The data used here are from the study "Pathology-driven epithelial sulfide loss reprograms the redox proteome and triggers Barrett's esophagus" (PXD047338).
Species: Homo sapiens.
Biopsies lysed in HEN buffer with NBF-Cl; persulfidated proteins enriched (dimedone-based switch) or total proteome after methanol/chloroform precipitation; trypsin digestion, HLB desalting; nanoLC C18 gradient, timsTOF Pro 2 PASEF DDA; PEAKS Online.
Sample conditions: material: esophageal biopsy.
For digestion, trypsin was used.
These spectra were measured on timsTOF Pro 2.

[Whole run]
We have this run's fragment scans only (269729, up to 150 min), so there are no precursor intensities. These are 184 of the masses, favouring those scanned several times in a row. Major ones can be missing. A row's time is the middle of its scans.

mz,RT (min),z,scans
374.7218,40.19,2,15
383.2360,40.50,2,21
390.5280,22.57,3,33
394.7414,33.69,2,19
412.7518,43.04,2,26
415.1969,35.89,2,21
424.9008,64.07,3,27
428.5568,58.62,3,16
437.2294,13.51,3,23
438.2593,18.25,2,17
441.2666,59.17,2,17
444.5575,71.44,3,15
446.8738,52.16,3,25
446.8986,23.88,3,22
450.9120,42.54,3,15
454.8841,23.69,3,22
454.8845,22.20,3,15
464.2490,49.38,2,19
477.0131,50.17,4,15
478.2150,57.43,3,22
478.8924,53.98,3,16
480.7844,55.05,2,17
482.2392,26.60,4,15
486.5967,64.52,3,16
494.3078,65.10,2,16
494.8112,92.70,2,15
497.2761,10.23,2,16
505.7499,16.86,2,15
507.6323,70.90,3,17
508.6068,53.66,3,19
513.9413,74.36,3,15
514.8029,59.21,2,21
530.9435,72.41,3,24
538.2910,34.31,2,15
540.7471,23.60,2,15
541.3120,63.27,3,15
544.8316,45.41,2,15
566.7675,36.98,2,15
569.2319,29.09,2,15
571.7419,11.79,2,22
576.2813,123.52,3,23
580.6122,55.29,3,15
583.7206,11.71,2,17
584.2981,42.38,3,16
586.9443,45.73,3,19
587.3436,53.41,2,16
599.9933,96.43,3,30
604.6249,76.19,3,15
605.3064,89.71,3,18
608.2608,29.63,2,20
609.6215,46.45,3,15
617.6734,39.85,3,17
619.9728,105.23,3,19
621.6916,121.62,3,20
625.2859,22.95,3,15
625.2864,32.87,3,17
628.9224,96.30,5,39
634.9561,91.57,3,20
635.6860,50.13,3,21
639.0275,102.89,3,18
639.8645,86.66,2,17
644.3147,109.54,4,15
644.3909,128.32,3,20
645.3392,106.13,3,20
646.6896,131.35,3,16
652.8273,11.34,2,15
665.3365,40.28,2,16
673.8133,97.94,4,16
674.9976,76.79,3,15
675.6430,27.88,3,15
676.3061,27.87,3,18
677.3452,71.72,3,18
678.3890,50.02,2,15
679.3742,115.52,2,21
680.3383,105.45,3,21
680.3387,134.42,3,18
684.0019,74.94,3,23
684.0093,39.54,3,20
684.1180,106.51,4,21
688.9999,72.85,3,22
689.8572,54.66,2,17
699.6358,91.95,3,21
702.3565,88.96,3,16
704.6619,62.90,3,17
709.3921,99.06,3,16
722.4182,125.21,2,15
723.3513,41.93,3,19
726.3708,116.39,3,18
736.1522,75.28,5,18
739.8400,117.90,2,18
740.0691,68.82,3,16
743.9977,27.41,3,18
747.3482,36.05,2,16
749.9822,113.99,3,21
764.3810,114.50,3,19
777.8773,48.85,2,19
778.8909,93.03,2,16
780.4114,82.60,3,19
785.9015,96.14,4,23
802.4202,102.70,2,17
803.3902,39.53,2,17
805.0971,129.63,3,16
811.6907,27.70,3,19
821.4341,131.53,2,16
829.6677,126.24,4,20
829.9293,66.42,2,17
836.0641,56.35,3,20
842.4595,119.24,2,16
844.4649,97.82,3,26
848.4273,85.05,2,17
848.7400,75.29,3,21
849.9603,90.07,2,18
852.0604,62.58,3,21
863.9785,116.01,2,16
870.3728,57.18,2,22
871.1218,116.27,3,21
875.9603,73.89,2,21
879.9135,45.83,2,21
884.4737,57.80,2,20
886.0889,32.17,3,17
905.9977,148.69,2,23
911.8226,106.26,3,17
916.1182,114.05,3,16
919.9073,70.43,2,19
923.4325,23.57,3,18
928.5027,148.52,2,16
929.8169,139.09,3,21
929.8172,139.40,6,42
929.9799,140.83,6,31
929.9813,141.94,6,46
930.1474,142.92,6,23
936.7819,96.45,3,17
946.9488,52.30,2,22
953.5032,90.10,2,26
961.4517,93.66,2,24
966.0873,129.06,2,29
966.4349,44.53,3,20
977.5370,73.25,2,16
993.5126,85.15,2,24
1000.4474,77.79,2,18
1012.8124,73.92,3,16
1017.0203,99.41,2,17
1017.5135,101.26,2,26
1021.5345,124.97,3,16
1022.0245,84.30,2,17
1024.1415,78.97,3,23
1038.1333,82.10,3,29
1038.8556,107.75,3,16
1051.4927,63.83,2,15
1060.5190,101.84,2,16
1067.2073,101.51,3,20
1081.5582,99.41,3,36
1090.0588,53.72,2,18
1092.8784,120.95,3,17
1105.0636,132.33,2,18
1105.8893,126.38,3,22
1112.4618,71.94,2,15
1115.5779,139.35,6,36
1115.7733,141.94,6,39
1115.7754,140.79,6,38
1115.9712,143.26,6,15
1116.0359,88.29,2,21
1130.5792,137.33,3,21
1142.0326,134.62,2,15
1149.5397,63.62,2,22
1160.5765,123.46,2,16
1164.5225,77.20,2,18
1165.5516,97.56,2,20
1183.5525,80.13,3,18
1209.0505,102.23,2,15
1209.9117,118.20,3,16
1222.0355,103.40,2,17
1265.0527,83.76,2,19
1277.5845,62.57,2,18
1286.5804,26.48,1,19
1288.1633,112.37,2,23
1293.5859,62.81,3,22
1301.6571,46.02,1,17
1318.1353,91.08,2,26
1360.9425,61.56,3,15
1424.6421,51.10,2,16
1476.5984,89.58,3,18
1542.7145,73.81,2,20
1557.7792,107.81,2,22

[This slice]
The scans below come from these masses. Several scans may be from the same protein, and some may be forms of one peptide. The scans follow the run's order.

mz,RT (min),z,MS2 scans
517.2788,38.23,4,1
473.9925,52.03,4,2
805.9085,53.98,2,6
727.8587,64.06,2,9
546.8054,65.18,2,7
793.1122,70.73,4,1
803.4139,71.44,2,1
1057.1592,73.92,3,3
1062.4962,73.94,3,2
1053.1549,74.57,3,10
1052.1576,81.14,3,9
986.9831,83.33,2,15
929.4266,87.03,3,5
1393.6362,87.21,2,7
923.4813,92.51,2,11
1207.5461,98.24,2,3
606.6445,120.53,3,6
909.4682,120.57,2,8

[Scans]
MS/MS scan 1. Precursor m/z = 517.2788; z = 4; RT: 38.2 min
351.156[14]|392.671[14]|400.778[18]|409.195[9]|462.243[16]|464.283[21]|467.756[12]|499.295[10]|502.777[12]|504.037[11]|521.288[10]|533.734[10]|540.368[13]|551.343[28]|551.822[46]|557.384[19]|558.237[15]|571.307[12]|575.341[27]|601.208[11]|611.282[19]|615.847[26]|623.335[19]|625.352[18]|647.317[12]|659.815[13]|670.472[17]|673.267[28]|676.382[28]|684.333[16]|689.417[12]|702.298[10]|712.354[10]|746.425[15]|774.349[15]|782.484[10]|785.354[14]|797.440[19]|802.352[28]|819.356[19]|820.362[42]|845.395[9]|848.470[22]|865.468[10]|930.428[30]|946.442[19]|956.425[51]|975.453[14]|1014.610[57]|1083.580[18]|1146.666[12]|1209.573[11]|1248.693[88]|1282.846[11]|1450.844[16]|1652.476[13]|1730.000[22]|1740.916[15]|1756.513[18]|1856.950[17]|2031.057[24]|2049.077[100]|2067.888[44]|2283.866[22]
Fragment assignments:
m/z 557.38: y4
m/z 670.47: y5
m/z 464.28: y7++
m/z 1014.61: y8
m/z 1248.69: y10
m/z 746.43: y12++
m/z 865.47: y14++
m/z 540.37: y4-NH3
m/z 782.48: y6-NH3
m/z 499.30: y8-NH3++
m/z 615.85: y10-H2O++
m/z 558.24: b5-NH3
m/z 673.27: b6-NH3
Interpretation: QAHHTDKFSSQELILRR
Reliability: 90%
Source protein: Protein-glutamine gamma-glutamyltransferase E (TGM3, Q08188)
Likely co-fragmented peptide: HRDYETATLSDIK (3+, m/z 516.93): b3 409.20, y5 575.34, y6 676.38, y8 848.47

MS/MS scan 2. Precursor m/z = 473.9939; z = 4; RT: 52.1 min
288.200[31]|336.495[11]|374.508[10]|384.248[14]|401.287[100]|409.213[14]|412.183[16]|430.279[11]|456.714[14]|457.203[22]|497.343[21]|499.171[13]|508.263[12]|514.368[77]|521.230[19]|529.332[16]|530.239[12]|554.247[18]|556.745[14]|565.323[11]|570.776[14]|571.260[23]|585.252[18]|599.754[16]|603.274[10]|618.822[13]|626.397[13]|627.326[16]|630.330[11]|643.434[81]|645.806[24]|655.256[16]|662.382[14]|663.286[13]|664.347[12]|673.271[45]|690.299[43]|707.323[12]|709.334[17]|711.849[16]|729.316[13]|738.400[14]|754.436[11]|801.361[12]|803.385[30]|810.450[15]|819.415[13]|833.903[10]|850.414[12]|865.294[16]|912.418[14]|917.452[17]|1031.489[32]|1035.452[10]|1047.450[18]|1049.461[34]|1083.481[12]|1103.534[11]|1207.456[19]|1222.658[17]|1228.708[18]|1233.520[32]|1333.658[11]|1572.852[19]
Fragment assignments:
m/z 288.20: y2
m/z 401.29: y3
m/z 514.37: y4
m/z 457.20: b4
m/z 673.27: b6
m/z 801.36: b7
m/z 1035.45: b9
m/z 690.30: b12++
m/z 803.39: b14++
m/z 497.34: y4-NH3
m/z 626.40: y5-NH3
m/z 754.44: y6-NH3
m/z 655.26: b6-H2O
m/z 1233.52: b11-NH3
Interpretation: (-17.03)-QAHHTDKFSSQELILR
Reliability: 90%
Source protein: Protein-glutamine gamma-glutamyltransferase E (TGM3, Q08188)

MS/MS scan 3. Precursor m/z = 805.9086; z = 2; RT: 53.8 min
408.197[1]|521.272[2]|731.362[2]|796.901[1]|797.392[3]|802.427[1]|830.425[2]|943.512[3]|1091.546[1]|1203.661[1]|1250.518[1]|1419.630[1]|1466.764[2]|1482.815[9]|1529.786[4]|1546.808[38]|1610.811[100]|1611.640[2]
Fragment assignments:
m/z 408.20: y3
m/z 521.27: y4
m/z 731.36: b6
m/z 830.43: b7
m/z 943.51: b8
m/z 796.90: p-H2O++
m/z 797.39: p-NH3++
m/z 1610.81: p
Interpretation: RGQNFQVLM(+15.99)IM(+15.99)NK
Reliability: 90%
Source protein: Protein-glutamine gamma-glutamyltransferase E (TGM3, Q08188)

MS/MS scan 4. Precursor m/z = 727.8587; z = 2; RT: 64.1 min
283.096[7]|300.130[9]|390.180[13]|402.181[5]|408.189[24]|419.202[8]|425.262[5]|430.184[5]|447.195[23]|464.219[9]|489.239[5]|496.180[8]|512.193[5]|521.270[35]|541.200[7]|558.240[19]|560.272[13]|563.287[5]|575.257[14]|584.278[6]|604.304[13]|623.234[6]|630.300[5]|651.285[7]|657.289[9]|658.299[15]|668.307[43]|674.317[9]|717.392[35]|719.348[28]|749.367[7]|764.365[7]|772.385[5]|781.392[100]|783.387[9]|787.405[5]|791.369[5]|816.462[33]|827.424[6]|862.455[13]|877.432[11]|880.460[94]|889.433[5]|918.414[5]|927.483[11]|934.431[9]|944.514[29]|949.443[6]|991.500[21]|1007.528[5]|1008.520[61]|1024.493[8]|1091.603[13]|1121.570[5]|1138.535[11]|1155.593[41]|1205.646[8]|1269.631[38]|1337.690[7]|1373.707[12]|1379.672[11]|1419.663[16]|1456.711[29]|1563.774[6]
Compared with scan 3, this peptide measures about 156.10 Da lighter. Shared peaks include scan 3's y3 and y4. Shifted by that mass: scan 3's b6 to 575.26 (b5 here), b7 to 674.32 (b6 here), b8 to 787.41 (b7 here).
Fragment assignments:
m/z 408.19: y3
m/z 521.27: y4
m/z 668.31: y5
m/z 781.39: y6
m/z 880.46: y7
m/z 1008.52: y8
m/z 1155.59: y9
m/z 1269.63: y10
m/z 300.13: b3
m/z 447.20: b4
m/z 575.26: b5
m/z 674.32: b6
m/z 787.41: b7
m/z 934.43: b8
m/z 390.18: y3-H2O
m/z 651.29: y5-NH3
m/z 717.39: y6-CH4SO
m/z 764.37: y6-NH3
m/z 816.46: y7-CH4SO
m/z 944.51: y8-CH4SO
m/z 991.50: y8-NH3
m/z 558.24: b5-NH3
m/z 657.29: b6-NH3
m/z 419.20: a4
m/z 719.35: p-NH3++
Interpretation: GQNFQVLM(+15.99)IM(+15.99)NK
Reliability: 99%
Source protein: Protein-glutamine gamma-glutamyltransferase E (TGM3, Q08188)

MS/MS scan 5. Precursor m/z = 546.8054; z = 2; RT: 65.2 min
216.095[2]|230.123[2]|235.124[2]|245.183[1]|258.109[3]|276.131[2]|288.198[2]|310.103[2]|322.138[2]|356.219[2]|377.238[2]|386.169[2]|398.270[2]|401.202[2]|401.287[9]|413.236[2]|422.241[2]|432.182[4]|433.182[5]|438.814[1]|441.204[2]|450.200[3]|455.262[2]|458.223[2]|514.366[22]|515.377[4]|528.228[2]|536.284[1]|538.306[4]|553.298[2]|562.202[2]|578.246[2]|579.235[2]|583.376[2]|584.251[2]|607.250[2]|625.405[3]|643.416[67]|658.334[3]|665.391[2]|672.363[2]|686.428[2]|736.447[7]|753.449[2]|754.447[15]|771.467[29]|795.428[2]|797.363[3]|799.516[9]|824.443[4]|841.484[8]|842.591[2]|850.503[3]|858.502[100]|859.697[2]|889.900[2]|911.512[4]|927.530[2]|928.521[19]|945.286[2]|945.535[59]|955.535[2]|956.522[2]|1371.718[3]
Against scan 2, this peptide measures about 800.35 Da lighter. Shared peaks include scan 2's y2, y3 and y4.
Fragment assignments:
m/z 288.20: y2
m/z 401.29: y3
m/z 514.37: y4
m/z 643.42: y5
m/z 771.47: y6
m/z 858.50: y7
m/z 945.54: y8
m/z 322.14: b3
m/z 450.20: b4
m/z 579.24: b5
m/z 625.41: y5-H2O
m/z 753.45: y6-H2O
m/z 754.45: y6-NH3
m/z 377.24: y6-H2O++
m/z 841.48: y7-NH3
m/z 927.53: y8-H2O
m/z 928.52: y8-NH3
m/z 432.18: b4-H2O
m/z 216.10: internal SQ
m/z 258.11: internal QE
m/z 356.22: internal ELI
m/z 458.22: internal SQEL
Interpretation: FSSQELILR
Reliability: 99%
Source protein: Protein-glutamine gamma-glutamyltransferase E (TGM3, Q08188)

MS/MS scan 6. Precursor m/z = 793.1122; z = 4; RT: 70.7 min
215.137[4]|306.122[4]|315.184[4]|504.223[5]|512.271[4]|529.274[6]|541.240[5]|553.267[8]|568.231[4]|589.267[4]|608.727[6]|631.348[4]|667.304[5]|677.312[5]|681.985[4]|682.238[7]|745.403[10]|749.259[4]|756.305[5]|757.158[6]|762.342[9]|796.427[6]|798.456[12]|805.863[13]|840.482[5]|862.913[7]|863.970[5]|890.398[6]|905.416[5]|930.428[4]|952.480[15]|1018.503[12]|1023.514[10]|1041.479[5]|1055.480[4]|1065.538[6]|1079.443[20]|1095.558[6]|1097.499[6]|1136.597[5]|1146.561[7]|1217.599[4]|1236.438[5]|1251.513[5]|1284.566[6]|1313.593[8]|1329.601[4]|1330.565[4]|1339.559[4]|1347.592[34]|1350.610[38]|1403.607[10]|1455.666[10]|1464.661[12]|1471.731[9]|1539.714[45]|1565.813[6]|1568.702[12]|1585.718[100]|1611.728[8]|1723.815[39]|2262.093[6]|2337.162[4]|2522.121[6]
Fragment assignments: no assignments
Interpretation: no peptide assigned

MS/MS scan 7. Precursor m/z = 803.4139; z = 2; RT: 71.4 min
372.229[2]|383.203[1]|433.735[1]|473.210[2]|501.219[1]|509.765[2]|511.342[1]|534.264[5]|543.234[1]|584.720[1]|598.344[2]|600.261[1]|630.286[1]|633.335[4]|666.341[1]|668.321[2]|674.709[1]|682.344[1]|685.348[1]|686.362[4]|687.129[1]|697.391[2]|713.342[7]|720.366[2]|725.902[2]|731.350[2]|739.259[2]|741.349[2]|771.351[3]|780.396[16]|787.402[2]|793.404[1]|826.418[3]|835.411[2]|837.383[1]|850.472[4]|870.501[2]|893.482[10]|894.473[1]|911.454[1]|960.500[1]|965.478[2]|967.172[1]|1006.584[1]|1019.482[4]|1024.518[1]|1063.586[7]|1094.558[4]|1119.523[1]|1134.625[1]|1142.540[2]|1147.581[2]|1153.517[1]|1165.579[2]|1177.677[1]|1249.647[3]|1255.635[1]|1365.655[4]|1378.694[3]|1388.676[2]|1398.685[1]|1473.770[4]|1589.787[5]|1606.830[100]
Fragment assignments:
m/z 534.26: y5
m/z 633.34: y6
m/z 780.40: y7
m/z 893.48: y8
m/z 1006.58: y9
m/z 1063.59: y10
m/z 1134.63: y11
m/z 1249.65: y12
m/z 1378.69: y13
m/z 543.23: b5
m/z 600.26: b6
m/z 713.34: b7
m/z 826.42: b8
m/z 685.35: a7
Interpretation: VQEDAGIIFVGSTNR
Reliability: 99%
Source protein: Protein-glutamine gamma-glutamyltransferase E (TGM3, Q08188)

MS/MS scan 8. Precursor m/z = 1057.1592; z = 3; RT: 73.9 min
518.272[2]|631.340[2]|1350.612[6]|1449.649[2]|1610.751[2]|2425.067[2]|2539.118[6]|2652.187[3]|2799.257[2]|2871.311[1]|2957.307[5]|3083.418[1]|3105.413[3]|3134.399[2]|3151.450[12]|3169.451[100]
Fragment assignments:
m/z 1610.75: y15
m/z 2425.07: y23
m/z 2539.12: y24
m/z 2652.19: y25
m/z 2799.26: y26
m/z 2957.31: y28
m/z 518.27: b5
m/z 631.34: b6
m/z 1449.65: b28++
m/z 1350.61: y12-H2O
m/z 3169.45: p
Interpretation: VLSAM(+15.99)INSNDDNGVLAGNW(+15.99)SGTYTGGRDPR
Reliability: 30%
Competing matches: another sequence or form (70%)
Source protein: Protein-glutamine gamma-glutamyltransferase E (TGM3, Q08188), if the peptide is right

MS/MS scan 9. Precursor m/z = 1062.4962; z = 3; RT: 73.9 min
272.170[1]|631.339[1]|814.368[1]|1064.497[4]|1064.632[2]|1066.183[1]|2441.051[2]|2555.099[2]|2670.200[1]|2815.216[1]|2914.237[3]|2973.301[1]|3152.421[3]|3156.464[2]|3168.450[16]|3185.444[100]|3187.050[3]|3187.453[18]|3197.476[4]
Fragment assignments:
m/z 272.17: y2
m/z 2441.05: y23
m/z 2555.10: y24
m/z 2815.22: y26
m/z 2973.30: y28
m/z 631.34: b6
m/z 2914.24: b28
m/z 3185.44: p
Interpretation: VLSAM(+15.99)INSNDDNGVLAGNW(+31.99)SGTYTGGRDPR
Reliability: 30%
Competing matches: another sequence or form (70%)
Source protein: Protein-glutamine gamma-glutamyltransferase E (TGM3, Q08188), if the peptide is right

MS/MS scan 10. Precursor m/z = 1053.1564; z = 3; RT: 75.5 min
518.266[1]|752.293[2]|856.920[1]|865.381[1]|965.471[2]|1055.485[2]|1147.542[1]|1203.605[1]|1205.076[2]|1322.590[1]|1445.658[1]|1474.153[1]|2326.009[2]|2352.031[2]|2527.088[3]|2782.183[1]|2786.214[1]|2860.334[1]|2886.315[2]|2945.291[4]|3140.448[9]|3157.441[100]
Fragment assignments:
m/z 2326.01: y22
m/z 2527.09: y24
m/z 2945.29: y28
m/z 518.27: b5
m/z 2886.32: b28
m/z 3157.44: p
Interpretation: VLSAM(+15.99)INSNDDNGVLAGNW(+3.99)SGTYTGGRDPR
Reliability: 25%
Competing matches: another sequence or form (75%)
Source protein: Protein-glutamine gamma-glutamyltransferase E (TGM3, Q08188), if the peptide is right

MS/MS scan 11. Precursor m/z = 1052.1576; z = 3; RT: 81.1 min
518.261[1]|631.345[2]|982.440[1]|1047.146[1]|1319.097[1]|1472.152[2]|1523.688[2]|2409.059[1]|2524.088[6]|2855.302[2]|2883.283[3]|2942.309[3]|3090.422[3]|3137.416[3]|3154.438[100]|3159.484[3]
Fragment assignments:
m/z 1523.69: y14
m/z 2524.09: y24
m/z 1319.10: y25++
m/z 2855.30: y27
m/z 2942.31: y28
m/z 518.26: b5
m/z 631.35: b6
m/z 2883.28: b28
m/z 3154.44: p
Interpretation: VLSAM(+15.99)INSNDDN(+0.98)GVLAGNWSGTYTGGRDPR
Reliability: 30%
Competing matches: VLSAM(+15.99)IN(+0.98)SNDDNGVLAGNWSGTYTGGRDPR (20%); VLSAM(+15.99)INSN(+0.98)DDNGVLAGNWSGTYTGGRDPR (5%); another sequence or form (45%)
Same sequence; the site is what is uncertain.
Source protein: Protein-glutamine gamma-glutamyltransferase E (TGM3, Q08188), if the peptide is right

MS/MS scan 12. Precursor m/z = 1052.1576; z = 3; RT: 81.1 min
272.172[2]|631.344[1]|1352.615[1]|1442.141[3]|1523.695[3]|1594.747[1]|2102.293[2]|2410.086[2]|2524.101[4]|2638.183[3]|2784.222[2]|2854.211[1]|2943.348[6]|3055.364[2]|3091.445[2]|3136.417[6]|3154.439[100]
Fragment assignments:
m/z 272.17: y2
m/z 1352.62: y12
m/z 1523.70: y14
m/z 1594.75: y15
m/z 2410.09: y23
m/z 2524.10: y24
m/z 2784.22: y26
m/z 3055.36: y29
m/z 631.34: b6
m/z 1442.14: b28++
m/z 3154.44: p
Interpretation: VLSAM(+15.99)INSNDDN(+0.98)GVLAGNWSGTYTGGRDPR
Reliability: 50%
Competing matches: VLSAM(+15.99)INSN(+0.98)DDNGVLAGNWSGTYTGGRDPR (10%); VLSAM(+15.99)IN(+0.98)SNDDNGVLAGNWSGTYTGGRDPR (10%); VLSAM(+15.99)INSNDDNGVLAGNWSGTYTGGRDPR picked at isotope +1 (5%); another sequence or form (25%)
Source protein: Protein-glutamine gamma-glutamyltransferase E (TGM3, Q08188), if the peptide is right

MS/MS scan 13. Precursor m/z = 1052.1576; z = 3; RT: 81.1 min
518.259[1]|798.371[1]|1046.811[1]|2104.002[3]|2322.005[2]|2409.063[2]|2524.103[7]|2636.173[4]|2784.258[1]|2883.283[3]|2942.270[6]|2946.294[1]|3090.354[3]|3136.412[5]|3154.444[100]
Fragment assignments:
m/z 2322.01: y22
m/z 2409.06: y23
m/z 2636.17: y25
m/z 518.26: b5
Interpretation: VLSAM(+15.99)INSNDDNGVLAGNWSGTYTGGRDPR picked at isotope +1
Reliability: 30%
Competing matches: VLSAM(+15.99)IN(+0.98)SNDDNGVLAGNWSGTYTGGRDPR (10%); VLSAM(+15.99)INSNDDNGVLAGN(+0.98)WSGTYTGGRDPR (10%); VLSAM(+15.99)INSNDDN(+0.98)GVLAGNWSGTYTGGRDPR (5%); another sequence or form (45%)
Source protein: Protein-glutamine gamma-glutamyltransferase E (TGM3, Q08188), if the peptide is right

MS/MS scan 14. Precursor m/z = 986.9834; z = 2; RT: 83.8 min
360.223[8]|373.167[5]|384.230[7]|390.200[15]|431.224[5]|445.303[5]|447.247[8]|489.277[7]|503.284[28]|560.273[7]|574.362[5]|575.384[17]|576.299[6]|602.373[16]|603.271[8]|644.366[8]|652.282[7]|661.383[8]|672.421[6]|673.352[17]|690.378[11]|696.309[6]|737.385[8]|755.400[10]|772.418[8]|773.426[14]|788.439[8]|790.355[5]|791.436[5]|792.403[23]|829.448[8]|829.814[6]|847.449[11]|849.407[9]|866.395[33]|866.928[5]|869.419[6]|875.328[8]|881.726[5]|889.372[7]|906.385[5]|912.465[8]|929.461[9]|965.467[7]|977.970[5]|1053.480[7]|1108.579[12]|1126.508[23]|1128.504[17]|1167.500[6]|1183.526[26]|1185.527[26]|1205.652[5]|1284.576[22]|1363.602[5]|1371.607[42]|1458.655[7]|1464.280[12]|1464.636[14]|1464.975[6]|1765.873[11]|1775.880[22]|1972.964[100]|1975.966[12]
Fragment assignments:
m/z 866.40: y8
m/z 1126.51: y10
m/z 1183.53: y11
m/z 1284.58: y12
m/z 1371.61: y13
m/z 390.20: b3
m/z 503.28: b4
m/z 847.45: b8
m/z 772.42: b7-H2O
m/z 829.45: b8-H2O
m/z 977.97: p-H2O++
m/z 1972.96: p
Interpretation: LEFIVSTGPYPSESAM(+15.99)TK
Reliability: 90%
Source protein: Protein-glutamine gamma-glutamyltransferase E (TGM3, Q08188)

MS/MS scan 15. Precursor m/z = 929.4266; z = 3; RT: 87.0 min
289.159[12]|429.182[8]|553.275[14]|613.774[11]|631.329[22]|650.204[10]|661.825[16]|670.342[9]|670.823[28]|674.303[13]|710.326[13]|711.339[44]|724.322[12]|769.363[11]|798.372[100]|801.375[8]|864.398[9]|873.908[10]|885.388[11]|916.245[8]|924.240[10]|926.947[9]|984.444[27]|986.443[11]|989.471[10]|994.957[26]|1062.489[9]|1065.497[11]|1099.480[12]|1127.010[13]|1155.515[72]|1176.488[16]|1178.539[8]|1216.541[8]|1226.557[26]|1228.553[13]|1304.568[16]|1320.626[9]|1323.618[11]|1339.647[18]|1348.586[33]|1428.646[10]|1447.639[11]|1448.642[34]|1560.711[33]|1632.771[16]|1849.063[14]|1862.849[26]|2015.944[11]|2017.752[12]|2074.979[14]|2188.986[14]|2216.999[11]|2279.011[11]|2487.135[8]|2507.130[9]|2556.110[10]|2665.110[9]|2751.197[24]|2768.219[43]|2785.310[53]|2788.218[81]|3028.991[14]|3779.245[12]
Fragment assignments:
m/z 289.16: y3
m/z 553.28: y5
m/z 711.34: y7
m/z 798.37: y8
m/z 984.44: y9
m/z 1155.52: y11
m/z 1226.56: y12
m/z 613.77: y12++
m/z 1339.65: y13
m/z 1062.49: b10
m/z 1348.59: b13
m/z 1447.64: b14
m/z 1560.71: b15
m/z 2556.11: y25-H2O
m/z 2217.00: b22-NH3
Interpretation: VLSAM(+15.99)IN(+0.98)SNDDNGVLAGNWSGTYTGGR
Reliability: 30%
Competing matches: VLSAM(+15.99)INSNDDN(+0.98)GVLAGNWSGTYTGGR (30%); VLSAM(+15.99)INSN(+0.98)DDNGVLAGNWSGTYTGGR (25%); another sequence or form (15%)
Same sequence; the site is what is uncertain.
Source protein: Protein-glutamine gamma-glutamyltransferase E (TGM3, Q08188)

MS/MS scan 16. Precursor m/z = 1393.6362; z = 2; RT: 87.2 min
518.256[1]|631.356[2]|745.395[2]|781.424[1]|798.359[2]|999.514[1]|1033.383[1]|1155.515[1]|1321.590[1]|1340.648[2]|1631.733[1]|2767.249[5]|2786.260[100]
Fragment assignments:
m/z 798.36: y8
m/z 1155.52: y11
m/z 518.26: b5
m/z 631.36: b6
m/z 745.40: b7
m/z 1631.73: b16
m/z 2786.26: p
Interpretation: VLSAM(+15.99)INSNDDN(+0.98)GVLAGNWSGTYTGGR
Reliability: 45%
Competing matches: VLSAM(+15.99)INSN(+0.98)DDNGVLAGNWSGTYTGGR (10%); another sequence or form (45%)
Same sequence; the site is what is uncertain.
Source protein: Protein-glutamine gamma-glutamyltransferase E (TGM3, Q08188), if the peptide is right

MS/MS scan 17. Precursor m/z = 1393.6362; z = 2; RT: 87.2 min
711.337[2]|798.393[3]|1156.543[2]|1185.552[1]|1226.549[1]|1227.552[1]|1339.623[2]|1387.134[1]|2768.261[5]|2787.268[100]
Fragment assignments:
m/z 711.34: y7
m/z 1226.55: y12
m/z 1339.62: y13
m/z 1227.55: b12-CH4SO
Interpretation: VLSAM(+15.99)INSNDDN(+0.98)GVLAGNWSGTYTGGR
Reliability: 35%
Competing matches: VLSAM(+15.99)IN(+0.98)SNDDNGVLAGNWSGTYTGGR (10%); VLSAM(+15.99)INSN(+0.98)DDNGVLAGNWSGTYTGGR (10%); VLSAM(+15.99)INSNDDNGVLAGNWSGTYTGGR picked at isotope +1 (5%); another sequence or form (40%)
Source protein: Protein-glutamine gamma-glutamyltransferase E (TGM3, Q08188), if the peptide is right

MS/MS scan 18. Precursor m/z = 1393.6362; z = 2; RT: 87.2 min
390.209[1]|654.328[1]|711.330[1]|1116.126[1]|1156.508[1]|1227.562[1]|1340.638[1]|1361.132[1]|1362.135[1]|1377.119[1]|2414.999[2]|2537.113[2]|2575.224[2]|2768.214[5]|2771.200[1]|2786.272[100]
Fragment assignments:
m/z 390.21: y4
m/z 654.33: y6
m/z 711.33: y7
m/z 1156.51: y11
m/z 1227.56: y12
m/z 1340.64: y13
m/z 2537.11: b25-H2O
Interpretation: VLSAM(+15.99)INSNDDNGVLAGN(+0.98)WSGTYTGGR
Reliability: 55%
Competing matches: another sequence or form (45%)
Source protein: Protein-glutamine gamma-glutamyltransferase E (TGM3, Q08188), if the peptide is right

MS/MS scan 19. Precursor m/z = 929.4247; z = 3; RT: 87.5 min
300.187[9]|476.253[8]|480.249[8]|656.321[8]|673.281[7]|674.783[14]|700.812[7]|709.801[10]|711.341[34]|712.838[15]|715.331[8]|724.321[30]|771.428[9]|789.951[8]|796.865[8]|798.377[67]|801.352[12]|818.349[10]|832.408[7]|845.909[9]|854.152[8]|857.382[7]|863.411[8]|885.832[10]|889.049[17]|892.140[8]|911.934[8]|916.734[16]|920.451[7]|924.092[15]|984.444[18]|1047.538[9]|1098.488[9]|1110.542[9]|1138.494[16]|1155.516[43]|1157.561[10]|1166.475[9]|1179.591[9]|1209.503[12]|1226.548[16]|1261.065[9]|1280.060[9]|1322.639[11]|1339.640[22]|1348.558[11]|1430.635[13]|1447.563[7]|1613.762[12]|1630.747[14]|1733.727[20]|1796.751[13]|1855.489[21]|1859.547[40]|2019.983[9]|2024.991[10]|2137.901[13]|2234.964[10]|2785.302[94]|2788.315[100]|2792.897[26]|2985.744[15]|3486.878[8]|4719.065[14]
Fragment assignments:
m/z 711.34: y7
m/z 798.38: y8
m/z 984.44: y9
m/z 1098.49: y10
m/z 1155.52: y11
m/z 1226.55: y12
m/z 1339.64: y13
m/z 863.41: y17++
m/z 300.19: b3
m/z 832.41: b8
m/z 1348.56: b13
m/z 1138.49: y11-NH3
m/z 1209.50: y12-NH3
m/z 796.87: y16-H2O++
m/z 2137.90: y21-H2O
m/z 1430.64: b14-NH3
m/z 1613.76: b16-H2O
Interpretation: VLSAM(+15.99)INSNDDN(+0.98)GVLAGNWSGTYTGGR
Reliability: 55%
Competing matches: VLSAM(+15.99)INSN(+0.98)DDNGVLAGNWSGTYTGGR (20%); VLSAM(+15.99)IN(+0.98)SNDDNGVLAGNWSGTYTGGR (5%); another sequence or form (20%)
Same sequence; the site is what is uncertain.
Source protein: Protein-glutamine gamma-glutamyltransferase E (TGM3, Q08188), if the peptide is right

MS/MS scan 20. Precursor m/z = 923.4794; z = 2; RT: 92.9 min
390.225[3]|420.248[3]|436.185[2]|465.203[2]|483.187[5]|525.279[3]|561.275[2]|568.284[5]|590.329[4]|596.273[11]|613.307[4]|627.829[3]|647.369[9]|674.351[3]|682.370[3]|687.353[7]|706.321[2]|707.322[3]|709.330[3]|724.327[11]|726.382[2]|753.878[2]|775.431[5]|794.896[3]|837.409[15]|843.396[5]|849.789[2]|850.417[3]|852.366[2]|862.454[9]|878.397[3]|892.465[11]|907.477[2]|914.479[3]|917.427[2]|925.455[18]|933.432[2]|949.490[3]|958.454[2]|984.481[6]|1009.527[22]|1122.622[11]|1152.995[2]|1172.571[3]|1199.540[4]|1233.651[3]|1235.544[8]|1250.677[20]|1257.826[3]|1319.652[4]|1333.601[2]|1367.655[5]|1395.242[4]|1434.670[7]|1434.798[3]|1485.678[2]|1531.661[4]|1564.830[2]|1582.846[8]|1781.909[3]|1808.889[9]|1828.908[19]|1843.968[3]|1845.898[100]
Fragment assignments:
m/z 420.25: y4
m/z 647.37: y7
m/z 775.43: y8
m/z 862.45: y9
m/z 1009.53: y10
m/z 1122.62: y11
m/z 1250.68: y12
m/z 682.37: y13++
m/z 1434.80: y14
m/z 483.19: b4
m/z 596.27: b5
m/z 724.33: b6
m/z 837.41: b7
m/z 984.48: b8
m/z 1233.65: y12-NH3
m/z 1564.83: y15-NH3
m/z 706.32: b6-H2O
m/z 914.48: p-H2O++
Interpretation: YTM(+15.99)ALQIFSQGGISSVK
Reliability: 99%
Source protein: Protein-glutamine gamma-glutamyltransferase E (TGM3, Q08188)

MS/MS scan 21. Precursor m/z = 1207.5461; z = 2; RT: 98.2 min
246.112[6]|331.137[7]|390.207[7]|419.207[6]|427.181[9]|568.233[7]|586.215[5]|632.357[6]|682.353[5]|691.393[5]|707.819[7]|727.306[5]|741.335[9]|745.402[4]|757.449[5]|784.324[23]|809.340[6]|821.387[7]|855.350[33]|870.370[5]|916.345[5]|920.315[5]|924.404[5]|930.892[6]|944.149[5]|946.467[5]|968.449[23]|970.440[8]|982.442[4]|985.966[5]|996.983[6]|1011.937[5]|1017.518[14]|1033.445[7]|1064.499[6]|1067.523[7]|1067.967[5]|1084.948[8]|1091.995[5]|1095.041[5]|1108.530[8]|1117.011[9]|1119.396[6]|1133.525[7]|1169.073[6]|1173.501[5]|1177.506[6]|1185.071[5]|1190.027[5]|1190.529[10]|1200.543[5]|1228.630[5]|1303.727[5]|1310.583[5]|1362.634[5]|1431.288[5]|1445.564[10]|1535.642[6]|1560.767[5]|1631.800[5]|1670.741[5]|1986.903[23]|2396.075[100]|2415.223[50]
Fragment assignments:
m/z 427.18: y4
m/z 727.31: y6
m/z 784.32: y7
m/z 855.35: y8
m/z 968.45: y9
m/z 1067.52: y10
m/z 745.40: b7
m/z 946.47: b9
m/z 1670.74: b17-NH3
Interpretation: VLSAM(+15.99)INSNDDNGVLAGNWSGTY
Reliability: 90%
Source protein: Protein-glutamine gamma-glutamyltransferase E (TGM3, Q08188)

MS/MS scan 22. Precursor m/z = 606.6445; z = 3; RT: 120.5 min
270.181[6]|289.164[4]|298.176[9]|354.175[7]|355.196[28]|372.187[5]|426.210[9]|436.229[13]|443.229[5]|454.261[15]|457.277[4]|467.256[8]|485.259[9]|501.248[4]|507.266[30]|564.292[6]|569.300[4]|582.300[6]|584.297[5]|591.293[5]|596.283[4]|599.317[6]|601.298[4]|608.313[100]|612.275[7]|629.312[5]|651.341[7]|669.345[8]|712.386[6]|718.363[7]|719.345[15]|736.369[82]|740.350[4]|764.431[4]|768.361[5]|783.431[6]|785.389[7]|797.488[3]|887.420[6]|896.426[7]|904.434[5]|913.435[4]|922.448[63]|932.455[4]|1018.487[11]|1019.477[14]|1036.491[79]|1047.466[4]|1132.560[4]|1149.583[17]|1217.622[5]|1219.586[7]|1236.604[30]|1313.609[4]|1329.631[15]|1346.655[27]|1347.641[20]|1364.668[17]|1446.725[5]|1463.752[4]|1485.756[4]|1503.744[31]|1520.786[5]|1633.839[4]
Fragment assignments:
m/z 289.16: y2
m/z 436.23: y3
m/z 507.27: y4
m/z 608.31: y5
m/z 736.37: y6
m/z 922.45: y7
m/z 1036.49: y8
m/z 1149.58: y9
m/z 1236.60: y10
m/z 1364.67: y11
m/z 1463.75: y12
m/z 1633.84: y14
m/z 298.18: b3
m/z 355.20: b4
m/z 454.26: b5
m/z 669.35: b7
m/z 591.29: y5-NH3
m/z 718.36: y6-H2O
m/z 719.35: y6-NH3
m/z 904.43: y7-H2O
m/z 1018.49: y8-H2O
m/z 1019.48: y8-NH3
m/z 1132.56: y9-NH3
m/z 1219.59: y10-NH3
m/z 1346.66: y11-H2O
m/z 1347.64: y11-NH3
m/z 1446.73: y12-NH3
m/z 1503.74: y13-NH3
m/z 651.34: b7-H2O
m/z 764.43: b8-H2O
m/z 270.18: a3
m/z 372.19: internal GVQS
Interpretation: (+42.01)-AALGVQSINWQTAFNR
Reliability: 99%
Source protein: Protein-glutamine gamma-glutamyltransferase E (TGM3, Q08188)

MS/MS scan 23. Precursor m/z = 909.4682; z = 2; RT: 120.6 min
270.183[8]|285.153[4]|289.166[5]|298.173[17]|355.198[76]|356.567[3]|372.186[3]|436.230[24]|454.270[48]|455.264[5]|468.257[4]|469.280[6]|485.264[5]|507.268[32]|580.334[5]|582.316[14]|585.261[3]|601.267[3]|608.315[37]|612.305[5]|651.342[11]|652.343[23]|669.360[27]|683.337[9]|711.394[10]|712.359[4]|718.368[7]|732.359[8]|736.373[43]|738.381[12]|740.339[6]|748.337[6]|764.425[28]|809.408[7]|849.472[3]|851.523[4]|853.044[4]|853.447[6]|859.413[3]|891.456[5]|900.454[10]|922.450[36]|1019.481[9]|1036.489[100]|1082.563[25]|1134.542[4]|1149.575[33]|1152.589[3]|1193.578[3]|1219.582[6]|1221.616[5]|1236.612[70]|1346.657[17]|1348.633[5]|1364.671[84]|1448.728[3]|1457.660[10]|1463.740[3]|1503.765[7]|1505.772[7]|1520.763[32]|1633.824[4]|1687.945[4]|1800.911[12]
The same neutral mass as scan 22, at another charge and at about the same time. Shared peaks include that scan's y6, y7, y8, y9, y10, y11, y12 and y14.
Fragment assignments:
m/z 289.17: y2
m/z 436.23: y3
m/z 507.27: y4
m/z 608.32: y5
m/z 736.37: y6
m/z 922.45: y7
m/z 1036.49: y8
m/z 1149.58: y9
m/z 1236.61: y10
m/z 1364.67: y11
m/z 1463.74: y12
m/z 1520.76: y13
m/z 1633.82: y14
m/z 298.17: b3
m/z 355.20: b4
m/z 454.27: b5
m/z 582.32: b6
m/z 669.36: b7
m/z 1082.56: b10
m/z 718.37: y6-H2O
m/z 1019.48: y8-NH3
m/z 1219.58: y10-NH3
m/z 1346.66: y11-H2O
m/z 651.34: b7-H2O
m/z 764.43: b8-H2O
m/z 1193.58: b11-NH3
m/z 270.18: a3
m/z 900.45: p-H2O++
m/z 285.15: internal GVQ
m/z 372.19: internal GVQS
Interpretation: (+42.01)-AALGVQSINWQTAFNR
Reliability: 99%
Source protein: Protein-glutamine gamma-glutamyltransferase E (TGM3, Q08188)

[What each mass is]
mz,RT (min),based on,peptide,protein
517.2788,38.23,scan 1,QAHHTDKFSSQELILRR,TGM3
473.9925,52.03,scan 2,(-17.03)-QAHHTDKFSSQELILR,TGM3
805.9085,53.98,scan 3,RGQNFQVLM(+15.99)IM(+15.99)NK,TGM3
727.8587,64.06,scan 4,GQNFQVLM(+15.99)IM(+15.99)NK,TGM3
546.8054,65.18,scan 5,FSSQELILR,TGM3
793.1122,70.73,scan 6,unassigned,-
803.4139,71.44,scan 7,VQEDAGIIFVGSTNR,TGM3
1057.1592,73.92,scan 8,VLSAM(+15.99)INSNDDNGVLAGNW(+15.99)SGTYTGGRDPR (only a guess),"TGM3, if the peptide is right"
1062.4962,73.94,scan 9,VLSAM(+15.99)INSNDDNGVLAGNW(+31.99)SGTYTGGRDPR (only a guess),"TGM3, if the peptide is right"
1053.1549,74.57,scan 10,VLSAM(+15.99)INSNDDNGVLAGNW(+3.99)SGTYTGGRDPR (only a guess),"TGM3, if the peptide is right"
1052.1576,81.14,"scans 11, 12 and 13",VLSAM(+15.99)INSNDDN(+0.98)GVLAGNWSGTYTGGRDPR (uncertain),"TGM3, if the peptide is right"
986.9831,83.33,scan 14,LEFIVSTGPYPSESAM(+15.99)TK,TGM3
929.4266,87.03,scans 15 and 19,VLSAM(+15.99)INSNDDN(+0.98)GVLAGNWSGTYTGGR (uncertain),"TGM3, if the peptide is right"
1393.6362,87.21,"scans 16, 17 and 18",VLSAM(+15.99)INSNDDNGVLAGN(+0.98)WSGTYTGGR (uncertain),"TGM3, if the peptide is right"
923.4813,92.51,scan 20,YTM(+15.99)ALQIFSQGGISSVK,TGM3
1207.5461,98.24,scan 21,VLSAM(+15.99)INSNDDNGVLAGNWSGTY,TGM3
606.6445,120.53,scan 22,(+42.01)-AALGVQSINWQTAFNR,TGM3
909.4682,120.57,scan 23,(+42.01)-AALGVQSINWQTAFNR,TGM3

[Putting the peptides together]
- Scans 1, 2, 3, 4, 5, 7, 14, 15, 20, 21, 22 and 23: 11 peptides of Protein-glutamine gamma-glutamyltransferase E (TGM3, Q08188). These scans cover residues 2-46, 54-71, 111-127, 156-170 and 219-245 of its 693 residues. Scans 8, 9, 10, 11, 12, 13, 16, 17, 18 and 19 may belong here too.